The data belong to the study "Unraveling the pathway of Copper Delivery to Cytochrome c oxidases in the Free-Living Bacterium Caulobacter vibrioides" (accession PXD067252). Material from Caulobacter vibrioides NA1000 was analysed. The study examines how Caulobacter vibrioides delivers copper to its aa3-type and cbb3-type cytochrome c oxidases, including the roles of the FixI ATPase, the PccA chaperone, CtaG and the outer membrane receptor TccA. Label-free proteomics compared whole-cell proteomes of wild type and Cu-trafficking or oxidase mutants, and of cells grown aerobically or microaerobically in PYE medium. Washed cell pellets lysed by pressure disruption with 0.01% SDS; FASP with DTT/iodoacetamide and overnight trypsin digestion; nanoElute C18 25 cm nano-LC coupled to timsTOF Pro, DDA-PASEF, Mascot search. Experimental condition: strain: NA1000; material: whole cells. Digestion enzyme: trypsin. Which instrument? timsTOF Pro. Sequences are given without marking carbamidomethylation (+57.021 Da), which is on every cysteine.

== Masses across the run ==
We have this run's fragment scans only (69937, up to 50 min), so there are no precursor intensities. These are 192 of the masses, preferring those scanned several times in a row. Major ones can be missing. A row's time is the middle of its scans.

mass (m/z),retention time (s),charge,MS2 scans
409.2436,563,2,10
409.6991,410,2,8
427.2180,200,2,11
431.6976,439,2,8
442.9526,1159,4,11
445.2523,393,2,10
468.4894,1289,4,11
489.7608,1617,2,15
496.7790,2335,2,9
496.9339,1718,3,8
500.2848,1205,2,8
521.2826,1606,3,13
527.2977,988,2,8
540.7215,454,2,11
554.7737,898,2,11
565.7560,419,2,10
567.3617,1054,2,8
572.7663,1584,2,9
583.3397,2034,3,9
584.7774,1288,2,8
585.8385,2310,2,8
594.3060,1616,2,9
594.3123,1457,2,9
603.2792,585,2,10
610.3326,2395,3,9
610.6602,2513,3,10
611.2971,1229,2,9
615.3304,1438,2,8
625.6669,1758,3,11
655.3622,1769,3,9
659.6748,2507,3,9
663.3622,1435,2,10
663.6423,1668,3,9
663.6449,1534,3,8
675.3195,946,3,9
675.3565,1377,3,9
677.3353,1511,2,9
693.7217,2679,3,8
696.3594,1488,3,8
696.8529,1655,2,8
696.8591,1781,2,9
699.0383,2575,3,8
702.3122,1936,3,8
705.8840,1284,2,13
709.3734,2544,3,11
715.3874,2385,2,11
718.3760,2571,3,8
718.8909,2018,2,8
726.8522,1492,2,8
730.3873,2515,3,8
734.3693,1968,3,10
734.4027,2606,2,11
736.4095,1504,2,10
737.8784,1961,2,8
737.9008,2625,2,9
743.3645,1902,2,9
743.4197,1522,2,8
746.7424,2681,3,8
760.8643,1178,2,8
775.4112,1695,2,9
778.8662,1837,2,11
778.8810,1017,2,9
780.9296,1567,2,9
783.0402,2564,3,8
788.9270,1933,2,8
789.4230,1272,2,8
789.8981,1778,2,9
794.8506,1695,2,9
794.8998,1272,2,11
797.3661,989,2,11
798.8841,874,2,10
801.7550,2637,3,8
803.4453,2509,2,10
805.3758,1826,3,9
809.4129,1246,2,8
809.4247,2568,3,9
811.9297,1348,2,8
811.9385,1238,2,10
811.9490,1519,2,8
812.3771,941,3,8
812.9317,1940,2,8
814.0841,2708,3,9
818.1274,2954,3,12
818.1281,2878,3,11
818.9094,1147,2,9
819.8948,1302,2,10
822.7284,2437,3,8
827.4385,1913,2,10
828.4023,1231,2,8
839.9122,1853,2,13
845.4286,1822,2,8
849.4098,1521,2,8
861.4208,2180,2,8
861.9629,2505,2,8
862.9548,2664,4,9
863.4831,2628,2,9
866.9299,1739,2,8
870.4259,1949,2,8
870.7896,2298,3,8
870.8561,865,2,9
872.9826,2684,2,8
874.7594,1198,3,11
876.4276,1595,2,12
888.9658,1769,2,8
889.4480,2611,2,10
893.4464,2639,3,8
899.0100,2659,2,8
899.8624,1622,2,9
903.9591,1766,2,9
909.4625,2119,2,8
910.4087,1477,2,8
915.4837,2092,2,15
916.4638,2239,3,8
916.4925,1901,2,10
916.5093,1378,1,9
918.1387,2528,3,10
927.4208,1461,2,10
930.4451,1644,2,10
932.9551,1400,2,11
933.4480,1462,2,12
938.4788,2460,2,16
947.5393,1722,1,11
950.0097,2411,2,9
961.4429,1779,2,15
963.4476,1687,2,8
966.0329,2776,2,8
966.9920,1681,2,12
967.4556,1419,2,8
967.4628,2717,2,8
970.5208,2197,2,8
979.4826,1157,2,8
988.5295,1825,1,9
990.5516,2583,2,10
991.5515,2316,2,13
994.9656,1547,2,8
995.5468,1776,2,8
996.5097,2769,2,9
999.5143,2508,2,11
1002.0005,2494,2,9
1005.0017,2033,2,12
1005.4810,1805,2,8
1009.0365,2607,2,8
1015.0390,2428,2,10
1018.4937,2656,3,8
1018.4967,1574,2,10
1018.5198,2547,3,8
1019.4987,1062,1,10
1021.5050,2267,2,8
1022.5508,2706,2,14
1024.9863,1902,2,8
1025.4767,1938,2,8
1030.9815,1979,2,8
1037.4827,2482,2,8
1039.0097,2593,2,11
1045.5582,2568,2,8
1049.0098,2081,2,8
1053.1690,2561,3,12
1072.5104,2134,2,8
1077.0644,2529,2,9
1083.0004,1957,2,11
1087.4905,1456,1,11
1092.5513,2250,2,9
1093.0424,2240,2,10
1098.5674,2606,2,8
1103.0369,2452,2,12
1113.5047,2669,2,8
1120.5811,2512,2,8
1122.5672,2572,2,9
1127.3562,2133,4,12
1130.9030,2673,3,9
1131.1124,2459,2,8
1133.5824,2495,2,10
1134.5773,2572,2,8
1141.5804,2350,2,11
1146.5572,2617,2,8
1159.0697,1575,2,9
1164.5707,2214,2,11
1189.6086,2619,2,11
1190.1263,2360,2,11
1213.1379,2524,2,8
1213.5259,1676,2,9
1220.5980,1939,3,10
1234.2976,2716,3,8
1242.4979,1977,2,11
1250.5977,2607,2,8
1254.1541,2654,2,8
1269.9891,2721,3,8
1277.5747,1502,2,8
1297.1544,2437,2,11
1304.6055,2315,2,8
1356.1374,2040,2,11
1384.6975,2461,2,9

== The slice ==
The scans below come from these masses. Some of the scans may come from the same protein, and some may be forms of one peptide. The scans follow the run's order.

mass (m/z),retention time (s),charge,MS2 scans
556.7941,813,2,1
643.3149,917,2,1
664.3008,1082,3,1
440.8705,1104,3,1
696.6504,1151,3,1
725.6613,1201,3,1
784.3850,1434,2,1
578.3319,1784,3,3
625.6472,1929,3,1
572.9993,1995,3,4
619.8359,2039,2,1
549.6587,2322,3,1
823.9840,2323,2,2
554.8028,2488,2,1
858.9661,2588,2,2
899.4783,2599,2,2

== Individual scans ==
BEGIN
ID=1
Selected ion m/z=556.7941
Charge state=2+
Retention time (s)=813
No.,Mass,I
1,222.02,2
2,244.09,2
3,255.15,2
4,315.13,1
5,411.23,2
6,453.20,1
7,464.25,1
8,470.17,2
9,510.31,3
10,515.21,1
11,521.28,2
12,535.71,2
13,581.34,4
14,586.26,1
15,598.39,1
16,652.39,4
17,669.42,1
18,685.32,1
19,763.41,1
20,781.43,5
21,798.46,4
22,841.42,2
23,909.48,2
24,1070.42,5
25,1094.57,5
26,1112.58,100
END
Interpreted peaks: [(244.09, "int(GGE)"), (255.15, "y2-NH3"), (315.13, "b4"), (464.25, "y8++"), (510.31, "y4-NH3"), (515.21, "b6"), (521.28, "y10++"), (581.34, "y5-NH3"), (586.26, "b7"), (598.39, "y5"), (652.39, "y6-NH3"), (669.42, "y6"), (685.32, "b8"), (781.43, "y7-NH3"), (798.46, "y7"), (841.42, "b9"), (909.48, "y8-H2O"), (1112.58, "parent")]
Assignment: AGGEEAAVRPR (prob. 99%)
From: LysR-family transcriptional regulator (CCNA_01541, A0A0H3C8B0)

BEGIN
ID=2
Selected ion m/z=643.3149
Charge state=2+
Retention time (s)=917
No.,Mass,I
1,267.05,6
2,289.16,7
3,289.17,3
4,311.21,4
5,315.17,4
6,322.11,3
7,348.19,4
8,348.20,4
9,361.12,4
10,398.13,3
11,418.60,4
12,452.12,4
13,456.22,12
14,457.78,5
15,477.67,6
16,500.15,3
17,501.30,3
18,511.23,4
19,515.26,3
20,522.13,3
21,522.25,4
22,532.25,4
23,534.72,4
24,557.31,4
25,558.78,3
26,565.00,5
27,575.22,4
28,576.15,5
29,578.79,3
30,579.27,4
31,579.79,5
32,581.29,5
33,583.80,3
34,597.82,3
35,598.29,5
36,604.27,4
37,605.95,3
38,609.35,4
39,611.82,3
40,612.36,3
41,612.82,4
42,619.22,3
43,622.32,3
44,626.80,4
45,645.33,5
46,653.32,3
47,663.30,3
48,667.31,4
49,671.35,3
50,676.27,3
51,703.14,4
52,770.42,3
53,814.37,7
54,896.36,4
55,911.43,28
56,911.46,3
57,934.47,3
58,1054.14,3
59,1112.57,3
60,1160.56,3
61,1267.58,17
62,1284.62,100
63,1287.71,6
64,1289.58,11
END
Interpreted peaks: [(289.17, "y3"), (311.21, "b3-CH4SO"), (456.22, "y10++"), (532.25, "y5"), (814.37, "y9"), (911.43, "y10")]
Assignment: M[Oxidation]VKPPAGGNEGGR (prob. 90%)
From: Ribosomal RNA large subunit methyltransferase E (rlmE, Q9A7V4)

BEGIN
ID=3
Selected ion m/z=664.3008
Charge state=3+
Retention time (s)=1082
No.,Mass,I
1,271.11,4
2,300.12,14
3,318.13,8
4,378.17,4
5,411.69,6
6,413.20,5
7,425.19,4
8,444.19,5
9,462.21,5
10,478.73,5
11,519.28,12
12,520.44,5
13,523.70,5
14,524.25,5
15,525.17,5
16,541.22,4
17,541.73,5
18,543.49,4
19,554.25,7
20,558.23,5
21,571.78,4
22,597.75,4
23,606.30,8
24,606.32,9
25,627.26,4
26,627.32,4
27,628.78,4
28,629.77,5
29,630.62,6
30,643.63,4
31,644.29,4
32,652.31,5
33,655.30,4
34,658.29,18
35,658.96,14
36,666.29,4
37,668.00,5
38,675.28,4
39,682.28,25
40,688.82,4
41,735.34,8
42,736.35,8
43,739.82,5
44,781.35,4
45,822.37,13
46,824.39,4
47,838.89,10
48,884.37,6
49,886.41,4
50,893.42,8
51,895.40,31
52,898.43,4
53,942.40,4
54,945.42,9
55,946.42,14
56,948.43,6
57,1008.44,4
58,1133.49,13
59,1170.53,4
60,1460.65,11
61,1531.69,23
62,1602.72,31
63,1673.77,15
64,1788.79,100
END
Interpreted peaks: [(300.12, "b3-H2O"), (318.13, "b3"), (378.17, "b8++"), (411.69, "y8++"), (519.28, "y5"), (554.25, "y11++"), (606.30, "y6"), (628.78, "b13++"), (658.29, "parent-H2O+++"), (735.34, "y7"), (822.37, "y8"), (884.37, "b9"), (893.42, "y9"), (945.42, "y19++"), (1008.44, "y10"), (1460.65, "y14"), (1531.69, "y15"), (1602.72, "y16"), (1673.77, "y17"), (1788.79, "y18")]
Assignment: TTDAAASHEVDASESEAATK (prob. 99%)
From: TetR-family transcriptional regulator (CCNA_02161, A0A0H3C9Q1)

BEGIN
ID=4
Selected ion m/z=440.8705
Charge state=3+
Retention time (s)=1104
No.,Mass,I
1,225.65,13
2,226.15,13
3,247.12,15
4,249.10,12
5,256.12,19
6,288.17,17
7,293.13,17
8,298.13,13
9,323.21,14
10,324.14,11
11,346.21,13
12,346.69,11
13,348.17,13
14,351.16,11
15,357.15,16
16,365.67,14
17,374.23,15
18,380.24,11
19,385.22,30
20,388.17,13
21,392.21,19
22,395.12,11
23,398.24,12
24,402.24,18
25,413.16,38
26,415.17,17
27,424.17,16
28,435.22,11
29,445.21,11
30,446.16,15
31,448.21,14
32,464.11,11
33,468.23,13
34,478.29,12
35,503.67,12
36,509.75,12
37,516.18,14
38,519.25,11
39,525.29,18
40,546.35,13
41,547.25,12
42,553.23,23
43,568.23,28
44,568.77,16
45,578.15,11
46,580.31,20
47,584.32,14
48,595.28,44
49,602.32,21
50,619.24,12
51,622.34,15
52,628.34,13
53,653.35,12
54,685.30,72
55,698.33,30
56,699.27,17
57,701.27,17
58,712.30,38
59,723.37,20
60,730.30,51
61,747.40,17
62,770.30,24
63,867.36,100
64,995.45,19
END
Interpreted peaks: [(293.13, "y2"), (323.21, "int(PPK)"), (413.16, "int(SGMH)"), (424.17, "y3"), (568.23, "y5"), (595.28, "y11++"), (622.34, "b6"), (699.27, "y6"), (770.30, "y7"), (867.36, "y8"), (995.45, "y9")]
Assignment: MPPKPAMSGMHH (prob. 99%)
From: Copper(I)-binding protein (CCNA_03617, A0A0H3CFF5)

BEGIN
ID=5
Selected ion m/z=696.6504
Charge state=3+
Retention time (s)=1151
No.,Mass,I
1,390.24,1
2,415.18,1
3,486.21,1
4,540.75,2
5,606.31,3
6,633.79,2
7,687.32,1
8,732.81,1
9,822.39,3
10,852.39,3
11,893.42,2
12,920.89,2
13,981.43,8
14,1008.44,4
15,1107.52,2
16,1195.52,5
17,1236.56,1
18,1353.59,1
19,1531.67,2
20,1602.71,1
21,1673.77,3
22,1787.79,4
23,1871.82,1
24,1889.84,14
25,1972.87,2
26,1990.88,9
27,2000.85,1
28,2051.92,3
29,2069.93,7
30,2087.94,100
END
Against scan 3, this peptide measures about 97.05 Da heavier. Recurring here: that scan's y6, y8, y9, y10, y15, y16 and y17. Shifted by that mass: that scan's b3 to 415.18 (b4 here), b9 to 981.43 (b10 here).
Interpreted peaks: [(390.24, "y4"), (415.18, "b4"), (486.21, "b5"), (540.75, "b11++"), (606.31, "y6"), (633.79, "b13++"), (687.32, "y13++"), (732.81, "b15-H2O++"), (822.39, "y8"), (852.39, "b9"), (893.42, "y9"), (920.89, "b19++"), (981.43, "b10"), (1008.44, "y10"), (1107.52, "y11"), (1195.52, "b12"), (1236.56, "y12"), (1353.59, "b14"), (1531.67, "y15"), (1602.71, "y16"), (1673.77, "y17"), (1871.82, "y19-H2O"), (1889.84, "y19"), (1972.87, "y20-H2O"), (1990.88, "y20"), (2087.94, "parent")]
Assignment: PTTDAAASHEVDASESEAATK (prob. 99%)
From: TetR-family transcriptional regulator (CCNA_02161, A0A0H3C9Q1)

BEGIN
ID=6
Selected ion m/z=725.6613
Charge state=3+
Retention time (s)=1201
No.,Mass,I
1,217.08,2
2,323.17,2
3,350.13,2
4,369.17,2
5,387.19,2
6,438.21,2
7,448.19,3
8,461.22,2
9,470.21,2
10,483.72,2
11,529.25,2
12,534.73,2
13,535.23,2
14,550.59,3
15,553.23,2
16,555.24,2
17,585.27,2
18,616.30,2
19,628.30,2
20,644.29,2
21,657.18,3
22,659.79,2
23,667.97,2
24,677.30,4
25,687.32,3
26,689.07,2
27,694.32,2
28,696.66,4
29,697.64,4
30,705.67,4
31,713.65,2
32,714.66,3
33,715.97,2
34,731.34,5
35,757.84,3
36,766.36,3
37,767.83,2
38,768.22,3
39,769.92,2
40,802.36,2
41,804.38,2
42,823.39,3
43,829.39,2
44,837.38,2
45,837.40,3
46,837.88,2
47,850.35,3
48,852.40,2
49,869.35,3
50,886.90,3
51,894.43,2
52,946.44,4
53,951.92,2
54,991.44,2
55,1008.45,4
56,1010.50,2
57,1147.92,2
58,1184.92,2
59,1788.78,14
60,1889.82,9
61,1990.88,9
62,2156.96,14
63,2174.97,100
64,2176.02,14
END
Against scan 5, the neutral mass is about 87.03 Da heavier. Recurring here: that scan's y10, y13++, y19 and y20. Moved by the same mass, divided by the ion's charge: that scan's b13++ to 677.30 (b14++ here).
Interpreted peaks: [(369.17, "b4-H2O"), (387.19, "b4"), (438.21, "y9-H2O++"), (470.21, "b10++"), (534.73, "b11++"), (555.24, "b6-H2O"), (644.29, "b7"), (677.30, "b14++"), (687.32, "y13++"), (757.84, "y15-NH3++"), (766.36, "y15++"), (802.36, "b9"), (804.38, "y8-H2O"), (837.38, "y17++"), (837.88, "y17++ 13C"), (991.44, "y10-NH3"), (1008.45, "y10"), (1788.78, "y18"), (1889.82, "y19"), (1990.88, "y20"), (2174.97, "parent")]
Assignment: SPTTDAAASHEVDASESEAATK (prob. 90%)
From: TetR-family transcriptional regulator (CCNA_02161, A0A0H3C9Q1)

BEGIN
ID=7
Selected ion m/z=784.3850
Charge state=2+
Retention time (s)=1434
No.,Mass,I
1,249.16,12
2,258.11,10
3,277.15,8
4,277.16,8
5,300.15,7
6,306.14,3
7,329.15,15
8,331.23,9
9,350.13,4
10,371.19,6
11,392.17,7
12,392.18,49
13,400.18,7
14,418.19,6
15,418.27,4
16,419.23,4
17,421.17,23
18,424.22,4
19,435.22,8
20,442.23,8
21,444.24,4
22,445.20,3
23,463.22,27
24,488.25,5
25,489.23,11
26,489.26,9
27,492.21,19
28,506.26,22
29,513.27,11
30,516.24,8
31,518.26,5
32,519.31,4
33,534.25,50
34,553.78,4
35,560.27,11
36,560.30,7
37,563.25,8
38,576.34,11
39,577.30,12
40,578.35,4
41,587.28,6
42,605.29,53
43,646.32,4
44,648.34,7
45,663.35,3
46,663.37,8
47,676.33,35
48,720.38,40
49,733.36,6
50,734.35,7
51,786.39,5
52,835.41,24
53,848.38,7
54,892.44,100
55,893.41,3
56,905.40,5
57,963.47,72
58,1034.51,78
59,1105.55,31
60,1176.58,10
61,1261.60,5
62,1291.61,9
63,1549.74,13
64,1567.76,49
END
Interpreted peaks: nothing assigned
Assignment: no confident match

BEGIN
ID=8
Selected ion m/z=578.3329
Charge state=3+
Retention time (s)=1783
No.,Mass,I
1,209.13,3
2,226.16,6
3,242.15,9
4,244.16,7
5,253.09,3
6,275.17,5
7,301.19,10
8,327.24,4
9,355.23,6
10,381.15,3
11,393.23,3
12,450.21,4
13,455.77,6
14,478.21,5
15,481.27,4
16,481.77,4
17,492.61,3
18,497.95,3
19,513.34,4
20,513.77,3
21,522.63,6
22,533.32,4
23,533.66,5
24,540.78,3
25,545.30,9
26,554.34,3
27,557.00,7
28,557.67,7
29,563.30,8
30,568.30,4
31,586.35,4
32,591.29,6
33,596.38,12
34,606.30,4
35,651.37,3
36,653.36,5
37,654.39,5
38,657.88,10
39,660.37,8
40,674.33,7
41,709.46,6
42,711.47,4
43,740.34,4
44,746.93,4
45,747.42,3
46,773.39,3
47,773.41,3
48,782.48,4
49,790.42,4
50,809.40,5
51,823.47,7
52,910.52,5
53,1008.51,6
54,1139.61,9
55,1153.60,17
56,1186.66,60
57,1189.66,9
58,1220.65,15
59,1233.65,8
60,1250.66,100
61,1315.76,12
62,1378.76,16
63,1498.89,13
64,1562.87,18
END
Interpreted peaks: [(226.16, "y2-H2O"), (242.15, "b3"), (244.16, "y2"), (301.19, "y3"), (327.24, "a4"), (355.23, "b4"), (381.15, "int(GADH)"), (455.77, "y8++"), (478.21, "int(PGADH)"), (497.95, "y14+++"), (513.34, "y5"), (557.00, "parent-CH4SO+++"), (568.30, "y11-H2O++"), (591.29, "int(PGADHI)"), (596.38, "y6-CH4SO"), (651.37, "b13-H2O++"), (660.37, "y6"), (709.46, "y7-CH4SO"), (823.47, "b9"), (910.52, "y8"), (1008.51, "y9-NH3"), (1153.60, "y11"), (1186.66, "y12-CH4SO"), (1220.65, "b12"), (1233.65, "y12-NH3"), (1250.66, "y12"), (1378.76, "y13"), (1562.87, "y15")]
Assignment: AVALKPGADHIM[Oxidation]VIGPK (prob. 99%)
From: Copper(I)-binding protein (CCNA_03617, A0A0H3CFF5)

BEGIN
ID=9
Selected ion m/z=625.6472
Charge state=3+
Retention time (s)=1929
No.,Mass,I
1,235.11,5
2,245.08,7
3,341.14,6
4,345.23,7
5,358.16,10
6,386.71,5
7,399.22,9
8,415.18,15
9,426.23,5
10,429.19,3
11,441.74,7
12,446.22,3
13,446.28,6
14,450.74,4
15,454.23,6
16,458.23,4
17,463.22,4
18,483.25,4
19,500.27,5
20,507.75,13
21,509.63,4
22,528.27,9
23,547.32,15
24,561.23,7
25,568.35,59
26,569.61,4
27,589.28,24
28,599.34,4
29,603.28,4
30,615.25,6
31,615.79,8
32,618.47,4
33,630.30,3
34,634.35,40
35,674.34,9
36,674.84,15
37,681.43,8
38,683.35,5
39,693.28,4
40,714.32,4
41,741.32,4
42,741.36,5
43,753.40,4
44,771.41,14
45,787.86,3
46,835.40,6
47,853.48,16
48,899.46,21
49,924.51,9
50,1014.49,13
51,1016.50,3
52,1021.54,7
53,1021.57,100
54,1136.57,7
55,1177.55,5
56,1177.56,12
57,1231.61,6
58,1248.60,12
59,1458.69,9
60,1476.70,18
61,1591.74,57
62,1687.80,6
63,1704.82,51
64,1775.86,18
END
Interpreted peaks: [(235.11, "int(AY)"), (245.08, "int(DE)"), (345.23, "y3"), (358.16, "int(LDE)"), (399.22, "b4"), (415.18, "int(DEVA)"), (446.28, "y4"), (463.22, "int(EVAY)"), (500.27, "a5"), (507.75, "y10++"), (528.27, "b5"), (547.32, "y5"), (589.28, "y11++"), (615.79, "y12-H2O++"), (634.35, "y6"), (674.34, "y13++"), (674.84, "y13++ 13C"), (753.40, "y7-H2O"), (771.41, "y7"), (787.86, "y15-NH3++"), (899.46, "y9"), (1014.49, "y10"), (1177.56, "y11"), (1248.60, "y12"), (1458.69, "y14-H2O"), (1476.70, "y14"), (1591.74, "y15"), (1687.80, "y16-NH3"), (1704.82, "y16"), (1775.86, "y17")]
Assignment: VALDEVAYDGAHSTTIGR (prob. 99%)
From: GumN superfamily protein (CCNA_03815, A0A0H3CEF6)
Apparently also in the isolation window: LDPAGDIPPVAGK, charge 2, m/z 625.34; its peaks: b5 454.23, y6 568.35, y7 681.43, y9 853.48, y10 924.51, y11 1021.57

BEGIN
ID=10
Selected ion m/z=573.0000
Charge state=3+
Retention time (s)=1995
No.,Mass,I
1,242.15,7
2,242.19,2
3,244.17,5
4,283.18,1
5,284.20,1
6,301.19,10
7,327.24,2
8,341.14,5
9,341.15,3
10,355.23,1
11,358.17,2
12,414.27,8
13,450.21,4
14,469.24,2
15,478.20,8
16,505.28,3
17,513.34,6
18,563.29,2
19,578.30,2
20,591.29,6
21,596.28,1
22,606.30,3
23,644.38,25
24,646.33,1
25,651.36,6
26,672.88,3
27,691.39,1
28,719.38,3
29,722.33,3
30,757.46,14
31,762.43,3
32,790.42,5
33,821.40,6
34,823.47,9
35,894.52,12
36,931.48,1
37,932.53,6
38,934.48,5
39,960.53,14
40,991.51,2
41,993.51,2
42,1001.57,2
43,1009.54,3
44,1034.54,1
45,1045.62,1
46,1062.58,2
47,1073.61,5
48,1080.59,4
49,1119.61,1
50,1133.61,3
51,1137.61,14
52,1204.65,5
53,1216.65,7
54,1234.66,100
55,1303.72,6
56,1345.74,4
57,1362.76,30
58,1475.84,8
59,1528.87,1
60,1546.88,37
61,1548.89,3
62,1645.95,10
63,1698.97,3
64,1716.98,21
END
Against scan 8, the neutral mass is about 16.00 Da lighter. Shared peaks include that scan's b3, b4, b9, y2, y3 and y5. Moved by the same mass: that scan's b12 to 1204.65, y6 to 644.38, y8 to 894.52, y11 to 1137.61, y12 to 1234.66.
Interpreted peaks: [(242.15, "b3"), (242.19, "int(LK)"), (244.17, "y2"), (283.18, "y3-H2O"), (284.20, "int(VAL)"), (301.19, "y3"), (327.24, "a4"), (341.14, "int(PGAD)"), (355.23, "b4"), (414.27, "y4"), (478.20, "int(PGADH)"), (505.28, "y9++"), (513.34, "y5"), (591.29, "int(PGADHI)"), (644.38, "y6"), (672.88, "y13-H2O++"), (757.46, "y7"), (823.47, "b9"), (894.52, "y8"), (932.53, "a10"), (960.53, "b10"), (1009.54, "y9"), (1045.62, "a11"), (1062.58, "y10-H2O"), (1073.61, "b11"), (1080.59, "y10"), (1119.61, "y11-H2O"), (1137.61, "y11"), (1204.65, "b12"), (1216.65, "y12-H2O"), (1234.66, "y12"), (1303.72, "b13"), (1362.76, "y13"), (1475.84, "y14"), (1528.87, "y15-H2O"), (1546.88, "y15"), (1645.95, "y16"), (1716.98, "parent")]
Assignment: AVALKPGADHIMVIGPK (prob. 99%)
From: Copper(I)-binding protein (CCNA_03617, A0A0H3CFF5)

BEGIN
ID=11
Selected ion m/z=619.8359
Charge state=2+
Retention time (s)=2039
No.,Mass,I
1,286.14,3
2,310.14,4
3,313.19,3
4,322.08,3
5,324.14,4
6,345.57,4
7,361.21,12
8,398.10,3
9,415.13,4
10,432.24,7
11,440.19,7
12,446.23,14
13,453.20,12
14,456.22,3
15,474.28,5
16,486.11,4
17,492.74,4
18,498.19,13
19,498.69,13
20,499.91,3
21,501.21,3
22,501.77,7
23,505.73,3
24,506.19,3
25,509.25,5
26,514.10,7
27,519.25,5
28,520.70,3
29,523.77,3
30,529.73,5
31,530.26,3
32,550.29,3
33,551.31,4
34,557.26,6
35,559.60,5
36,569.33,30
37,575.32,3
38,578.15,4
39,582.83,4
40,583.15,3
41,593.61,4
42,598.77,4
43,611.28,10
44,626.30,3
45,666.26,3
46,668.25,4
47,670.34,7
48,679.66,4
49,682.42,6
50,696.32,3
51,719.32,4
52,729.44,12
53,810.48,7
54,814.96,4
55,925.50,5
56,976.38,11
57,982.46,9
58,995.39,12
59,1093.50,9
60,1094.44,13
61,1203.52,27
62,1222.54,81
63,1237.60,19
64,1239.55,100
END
Interpreted peaks: [(557.26, "b5"), (569.33, "y5"), (575.32, "y10-H2O++"), (670.34, "b6"), (682.42, "y6"), (810.48, "y7"), (925.50, "y8")]
Assignment: ALEDQLPPDLK (prob. 90%)
From: GumN superfamily protein (CCNA_03815, A0A0H3CEF6)

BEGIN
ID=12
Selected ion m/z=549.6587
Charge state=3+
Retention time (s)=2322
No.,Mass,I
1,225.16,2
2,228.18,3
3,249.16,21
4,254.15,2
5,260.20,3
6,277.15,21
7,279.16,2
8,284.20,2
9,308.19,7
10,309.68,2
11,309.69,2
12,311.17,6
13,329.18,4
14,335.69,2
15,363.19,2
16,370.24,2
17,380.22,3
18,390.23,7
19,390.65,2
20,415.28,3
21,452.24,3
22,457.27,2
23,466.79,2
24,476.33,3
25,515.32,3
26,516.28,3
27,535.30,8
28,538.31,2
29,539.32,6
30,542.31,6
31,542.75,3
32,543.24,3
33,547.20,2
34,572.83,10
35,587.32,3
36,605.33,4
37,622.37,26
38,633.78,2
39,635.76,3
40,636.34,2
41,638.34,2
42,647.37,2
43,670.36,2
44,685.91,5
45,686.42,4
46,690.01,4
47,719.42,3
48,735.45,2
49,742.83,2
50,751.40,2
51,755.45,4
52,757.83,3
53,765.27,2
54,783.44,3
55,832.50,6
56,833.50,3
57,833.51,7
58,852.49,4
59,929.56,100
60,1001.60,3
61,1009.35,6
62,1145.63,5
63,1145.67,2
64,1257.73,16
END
Interpreted peaks: [(249.16, "a2"), (260.20, "y2"), (277.15, "b2"), (284.20, "int(ILG)"), (329.18, "int(LGSA)"), (390.23, "b3"), (542.31, "int(PPLPH)"), (572.83, "y11++"), (622.37, "y5"), (647.37, "b6"), (670.36, "int(PPLPHQ)"), (685.91, "y13++"), (735.45, "y6"), (832.50, "y7"), (929.56, "y8"), (1257.73, "y12")]
Assignment: LYILGSAPPLPHQLK (prob. 99%)
From: GumN superfamily protein (CCNA_03815, A0A0H3CEF6)

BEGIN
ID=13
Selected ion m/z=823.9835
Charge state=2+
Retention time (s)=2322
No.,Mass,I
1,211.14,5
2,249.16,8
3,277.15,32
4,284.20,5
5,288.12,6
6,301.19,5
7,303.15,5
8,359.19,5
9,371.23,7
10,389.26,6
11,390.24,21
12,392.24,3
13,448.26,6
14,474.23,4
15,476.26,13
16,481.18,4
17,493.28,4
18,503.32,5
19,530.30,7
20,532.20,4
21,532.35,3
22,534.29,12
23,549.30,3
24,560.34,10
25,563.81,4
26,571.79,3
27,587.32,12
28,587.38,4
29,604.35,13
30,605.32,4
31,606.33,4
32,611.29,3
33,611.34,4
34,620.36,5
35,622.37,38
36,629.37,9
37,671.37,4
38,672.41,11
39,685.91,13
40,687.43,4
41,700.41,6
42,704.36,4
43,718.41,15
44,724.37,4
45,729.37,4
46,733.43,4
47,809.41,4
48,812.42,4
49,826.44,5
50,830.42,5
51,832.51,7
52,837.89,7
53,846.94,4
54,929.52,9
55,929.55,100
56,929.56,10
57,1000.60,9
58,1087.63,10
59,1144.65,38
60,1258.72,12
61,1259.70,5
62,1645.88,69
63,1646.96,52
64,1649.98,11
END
The same neutral mass as scan 12, at another charge and at about the same time. The peaks in common include that scan's b2, b3, y5, y7, y8 and y13++.
Interpreted peaks: [(249.16, "a2"), (277.15, "b2"), (284.20, "int(ILG)"), (371.23, "y3-NH3"), (390.24, "b3"), (476.26, "int(LPHQ)"), (503.32, "b4"), (532.35, "a5"), (560.34, "b5"), (563.81, "y11-H2O++"), (620.36, "y12-H2O++"), (622.37, "y5"), (629.37, "y12++"), (685.91, "y13++"), (700.41, "b7-H2O"), (718.41, "b7"), (832.51, "y7"), (929.56, "y8"), (1000.60, "y9"), (1087.63, "y10"), (1144.65, "y11"), (1259.70, "b12"), (1646.96, "parent")]
Assignment: LYILGSAPPLPHQLK (prob. 99%)
From: GumN superfamily protein (CCNA_03815, A0A0H3CEF6)

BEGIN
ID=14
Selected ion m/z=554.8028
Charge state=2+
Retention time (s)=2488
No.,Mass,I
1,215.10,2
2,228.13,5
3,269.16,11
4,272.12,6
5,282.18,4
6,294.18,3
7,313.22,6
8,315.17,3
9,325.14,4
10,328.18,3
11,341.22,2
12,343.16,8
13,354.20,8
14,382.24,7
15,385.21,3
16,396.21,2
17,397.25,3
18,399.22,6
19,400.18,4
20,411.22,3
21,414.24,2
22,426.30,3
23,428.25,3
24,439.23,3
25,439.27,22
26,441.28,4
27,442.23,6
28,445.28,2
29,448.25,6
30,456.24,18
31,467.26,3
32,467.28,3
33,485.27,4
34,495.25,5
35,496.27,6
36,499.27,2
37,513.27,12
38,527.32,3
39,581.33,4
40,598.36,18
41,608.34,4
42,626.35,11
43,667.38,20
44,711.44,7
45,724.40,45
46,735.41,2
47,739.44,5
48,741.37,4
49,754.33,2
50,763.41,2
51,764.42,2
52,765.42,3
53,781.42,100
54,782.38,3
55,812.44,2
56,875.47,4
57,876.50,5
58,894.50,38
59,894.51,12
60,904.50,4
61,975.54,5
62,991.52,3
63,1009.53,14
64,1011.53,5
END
Interpreted peaks: [(272.12, "int(VDG)"), (328.18, "b3"), (385.21, "b4"), (456.24, "y5-H2O"), (724.40, "y7"), (763.41, "y8-H2O"), (781.42, "y8"), (975.54, "b10-H2O")]
Assignment: LVDGHLSLGTP (prob. 55%)
From: Uncharacterized protein (B7Z12_05430, A0A258DC04), if the peptide is right

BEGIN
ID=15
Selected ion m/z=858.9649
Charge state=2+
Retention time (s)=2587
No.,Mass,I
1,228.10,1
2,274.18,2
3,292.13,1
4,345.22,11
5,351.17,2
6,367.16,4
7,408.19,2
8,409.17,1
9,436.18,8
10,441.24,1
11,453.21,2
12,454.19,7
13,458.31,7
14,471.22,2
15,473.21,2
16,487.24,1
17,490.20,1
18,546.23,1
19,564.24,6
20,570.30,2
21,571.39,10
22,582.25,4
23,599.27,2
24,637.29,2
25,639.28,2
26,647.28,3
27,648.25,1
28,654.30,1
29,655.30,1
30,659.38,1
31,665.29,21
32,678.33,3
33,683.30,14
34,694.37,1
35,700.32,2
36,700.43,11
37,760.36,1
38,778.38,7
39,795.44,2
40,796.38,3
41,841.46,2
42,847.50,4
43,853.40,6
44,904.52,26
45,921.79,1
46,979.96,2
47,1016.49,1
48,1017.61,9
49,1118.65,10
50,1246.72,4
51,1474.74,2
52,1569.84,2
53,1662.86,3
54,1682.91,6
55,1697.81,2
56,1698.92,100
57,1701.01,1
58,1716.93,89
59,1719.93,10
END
Interpreted peaks: [(274.18, "y2"), (345.22, "y3"), (367.16, "b4-NH3"), (453.21, "b5-H2O"), (454.19, "b5-NH3"), (458.31, "y4"), (471.22, "b5"), (571.39, "y5"), (582.25, "b6-NH3"), (599.27, "b6"), (683.30, "b7-NH3"), (700.32, "b7"), (700.43, "y6"), (796.38, "b8-NH3"), (847.50, "y7"), (853.40, "b9-NH3"), (904.52, "y8"), (1017.61, "y9"), (1118.65, "y10"), (1246.72, "y11"), (1716.93, "parent")]
Assignment: QPTGSQTLGFELLAVR (prob. 99%)
From: PaaI-family thioesterase (CCNA_02188, A0A0H3C978)

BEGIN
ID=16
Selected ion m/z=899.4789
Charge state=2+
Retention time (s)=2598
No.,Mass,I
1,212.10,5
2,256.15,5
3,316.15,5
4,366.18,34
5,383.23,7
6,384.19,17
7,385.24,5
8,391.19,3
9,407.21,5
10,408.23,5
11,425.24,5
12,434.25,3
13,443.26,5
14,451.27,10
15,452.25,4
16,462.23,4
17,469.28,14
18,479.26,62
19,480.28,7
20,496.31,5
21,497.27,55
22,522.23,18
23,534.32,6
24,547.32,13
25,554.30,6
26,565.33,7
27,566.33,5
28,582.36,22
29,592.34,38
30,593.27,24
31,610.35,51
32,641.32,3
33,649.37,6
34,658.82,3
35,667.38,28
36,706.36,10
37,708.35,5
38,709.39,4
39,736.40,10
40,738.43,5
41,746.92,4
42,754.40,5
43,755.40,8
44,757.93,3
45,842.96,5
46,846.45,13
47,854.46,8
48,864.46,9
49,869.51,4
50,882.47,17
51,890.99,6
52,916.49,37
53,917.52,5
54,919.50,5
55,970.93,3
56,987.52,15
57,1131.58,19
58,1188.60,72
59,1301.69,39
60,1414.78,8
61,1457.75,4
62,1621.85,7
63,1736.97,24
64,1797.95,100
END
Interpreted peaks: [(212.10, "b3"), (366.18, "b5-H2O"), (383.23, "int(PATL)"), (384.19, "b5"), (407.21, "y3"), (469.28, "a6"), (479.26, "b6-H2O"), (496.31, "int(PATLI)"), (497.27, "b6"), (522.23, "y4"), (582.36, "a7"), (592.34, "b7-H2O"), (593.27, "y5"), (610.35, "b7"), (649.37, "b8-H2O"), (667.38, "b8"), (706.36, "y6"), (736.40, "b9-H2O"), (754.40, "b9"), (864.46, "b11-H2O"), (882.47, "b11"), (916.49, "y8"), (987.52, "y9"), (1131.58, "y11"), (1188.60, "y12"), (1301.69, "y13"), (1414.78, "y14"), (1797.95, "parent")]
Assignment: GGPATLIGSGAPLLADTMR (prob. 99%)
From: tRNA threonylcarbamoyl adenosine modification protein, YeaZ family (CCNA_00057, A0A0H3C4D9)

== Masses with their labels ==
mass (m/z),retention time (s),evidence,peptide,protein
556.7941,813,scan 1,AGGEEAAVRPR,LysR-family transcriptional regulator (A0A0H3C8B0)
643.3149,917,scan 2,M[Oxidation]VKPPAGGNEGGR,rlmE
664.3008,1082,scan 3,TTDAAASHEVDASESEAATK,TetR-family transcriptional regulator (A0A0H3C9Q1)
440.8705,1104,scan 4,MPPKPAMSGMHH,Copper(I)-binding protein (A0A0H3CFF5)
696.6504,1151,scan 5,PTTDAAASHEVDASESEAATK,TetR-family transcriptional regulator (A0A0H3C9Q1)
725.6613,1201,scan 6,SPTTDAAASHEVDASESEAATK,TetR-family transcriptional regulator (A0A0H3C9Q1)
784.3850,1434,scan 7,unknown,-
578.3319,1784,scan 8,AVALKPGADHIM[Oxidation]VIGPK,Copper(I)-binding protein (A0A0H3CFF5)
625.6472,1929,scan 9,VALDEVAYDGAHSTTIGR,GumN superfamily protein (A0A0H3CEF6)
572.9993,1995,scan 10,AVALKPGADHIMVIGPK,Copper(I)-binding protein (A0A0H3CFF5)
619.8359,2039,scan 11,ALEDQLPPDLK,GumN superfamily protein (A0A0H3CEF6)
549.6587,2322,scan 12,LYILGSAPPLPHQLK,GumN superfamily protein (A0A0H3CEF6)
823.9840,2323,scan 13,LYILGSAPPLPHQLK,GumN superfamily protein (A0A0H3CEF6)
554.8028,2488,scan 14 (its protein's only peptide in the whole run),LVDGHLSLGTP (uncertain),"Uncharacterized protein (A0A258DC04), if the peptide is right (rests on one peptide)"
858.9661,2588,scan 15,QPTGSQTLGFELLAVR,PaaI-family thioesterase (A0A0H3C978)
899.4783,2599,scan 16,GGPATLIGSGAPLLADTMR,"tRNA threonylcarbamoyl adenosine modification protein, YeaZ family (A0A0H3C4D9)"

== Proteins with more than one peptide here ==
- Scans 3, 5 and 6: 3 peptides of TetR-family transcriptional regulator (CCNA_02161, A0A0H3C9Q1). These scans cover residues 2-23 of its 222 residues.
- Scans 4, 8 and 10: 2 peptides of Copper(I)-binding protein (CCNA_03617, A0A0H3CFF5). These scans cover residues 95-111 and 140-151 of its 151 residues.
- Scans 9, 11, 12 and 13: 3 peptides of GumN superfamily protein (CCNA_03815, A0A0H3CEF6). These scans cover residues 61-75, 122-132 and 220-237 of its 322 residues.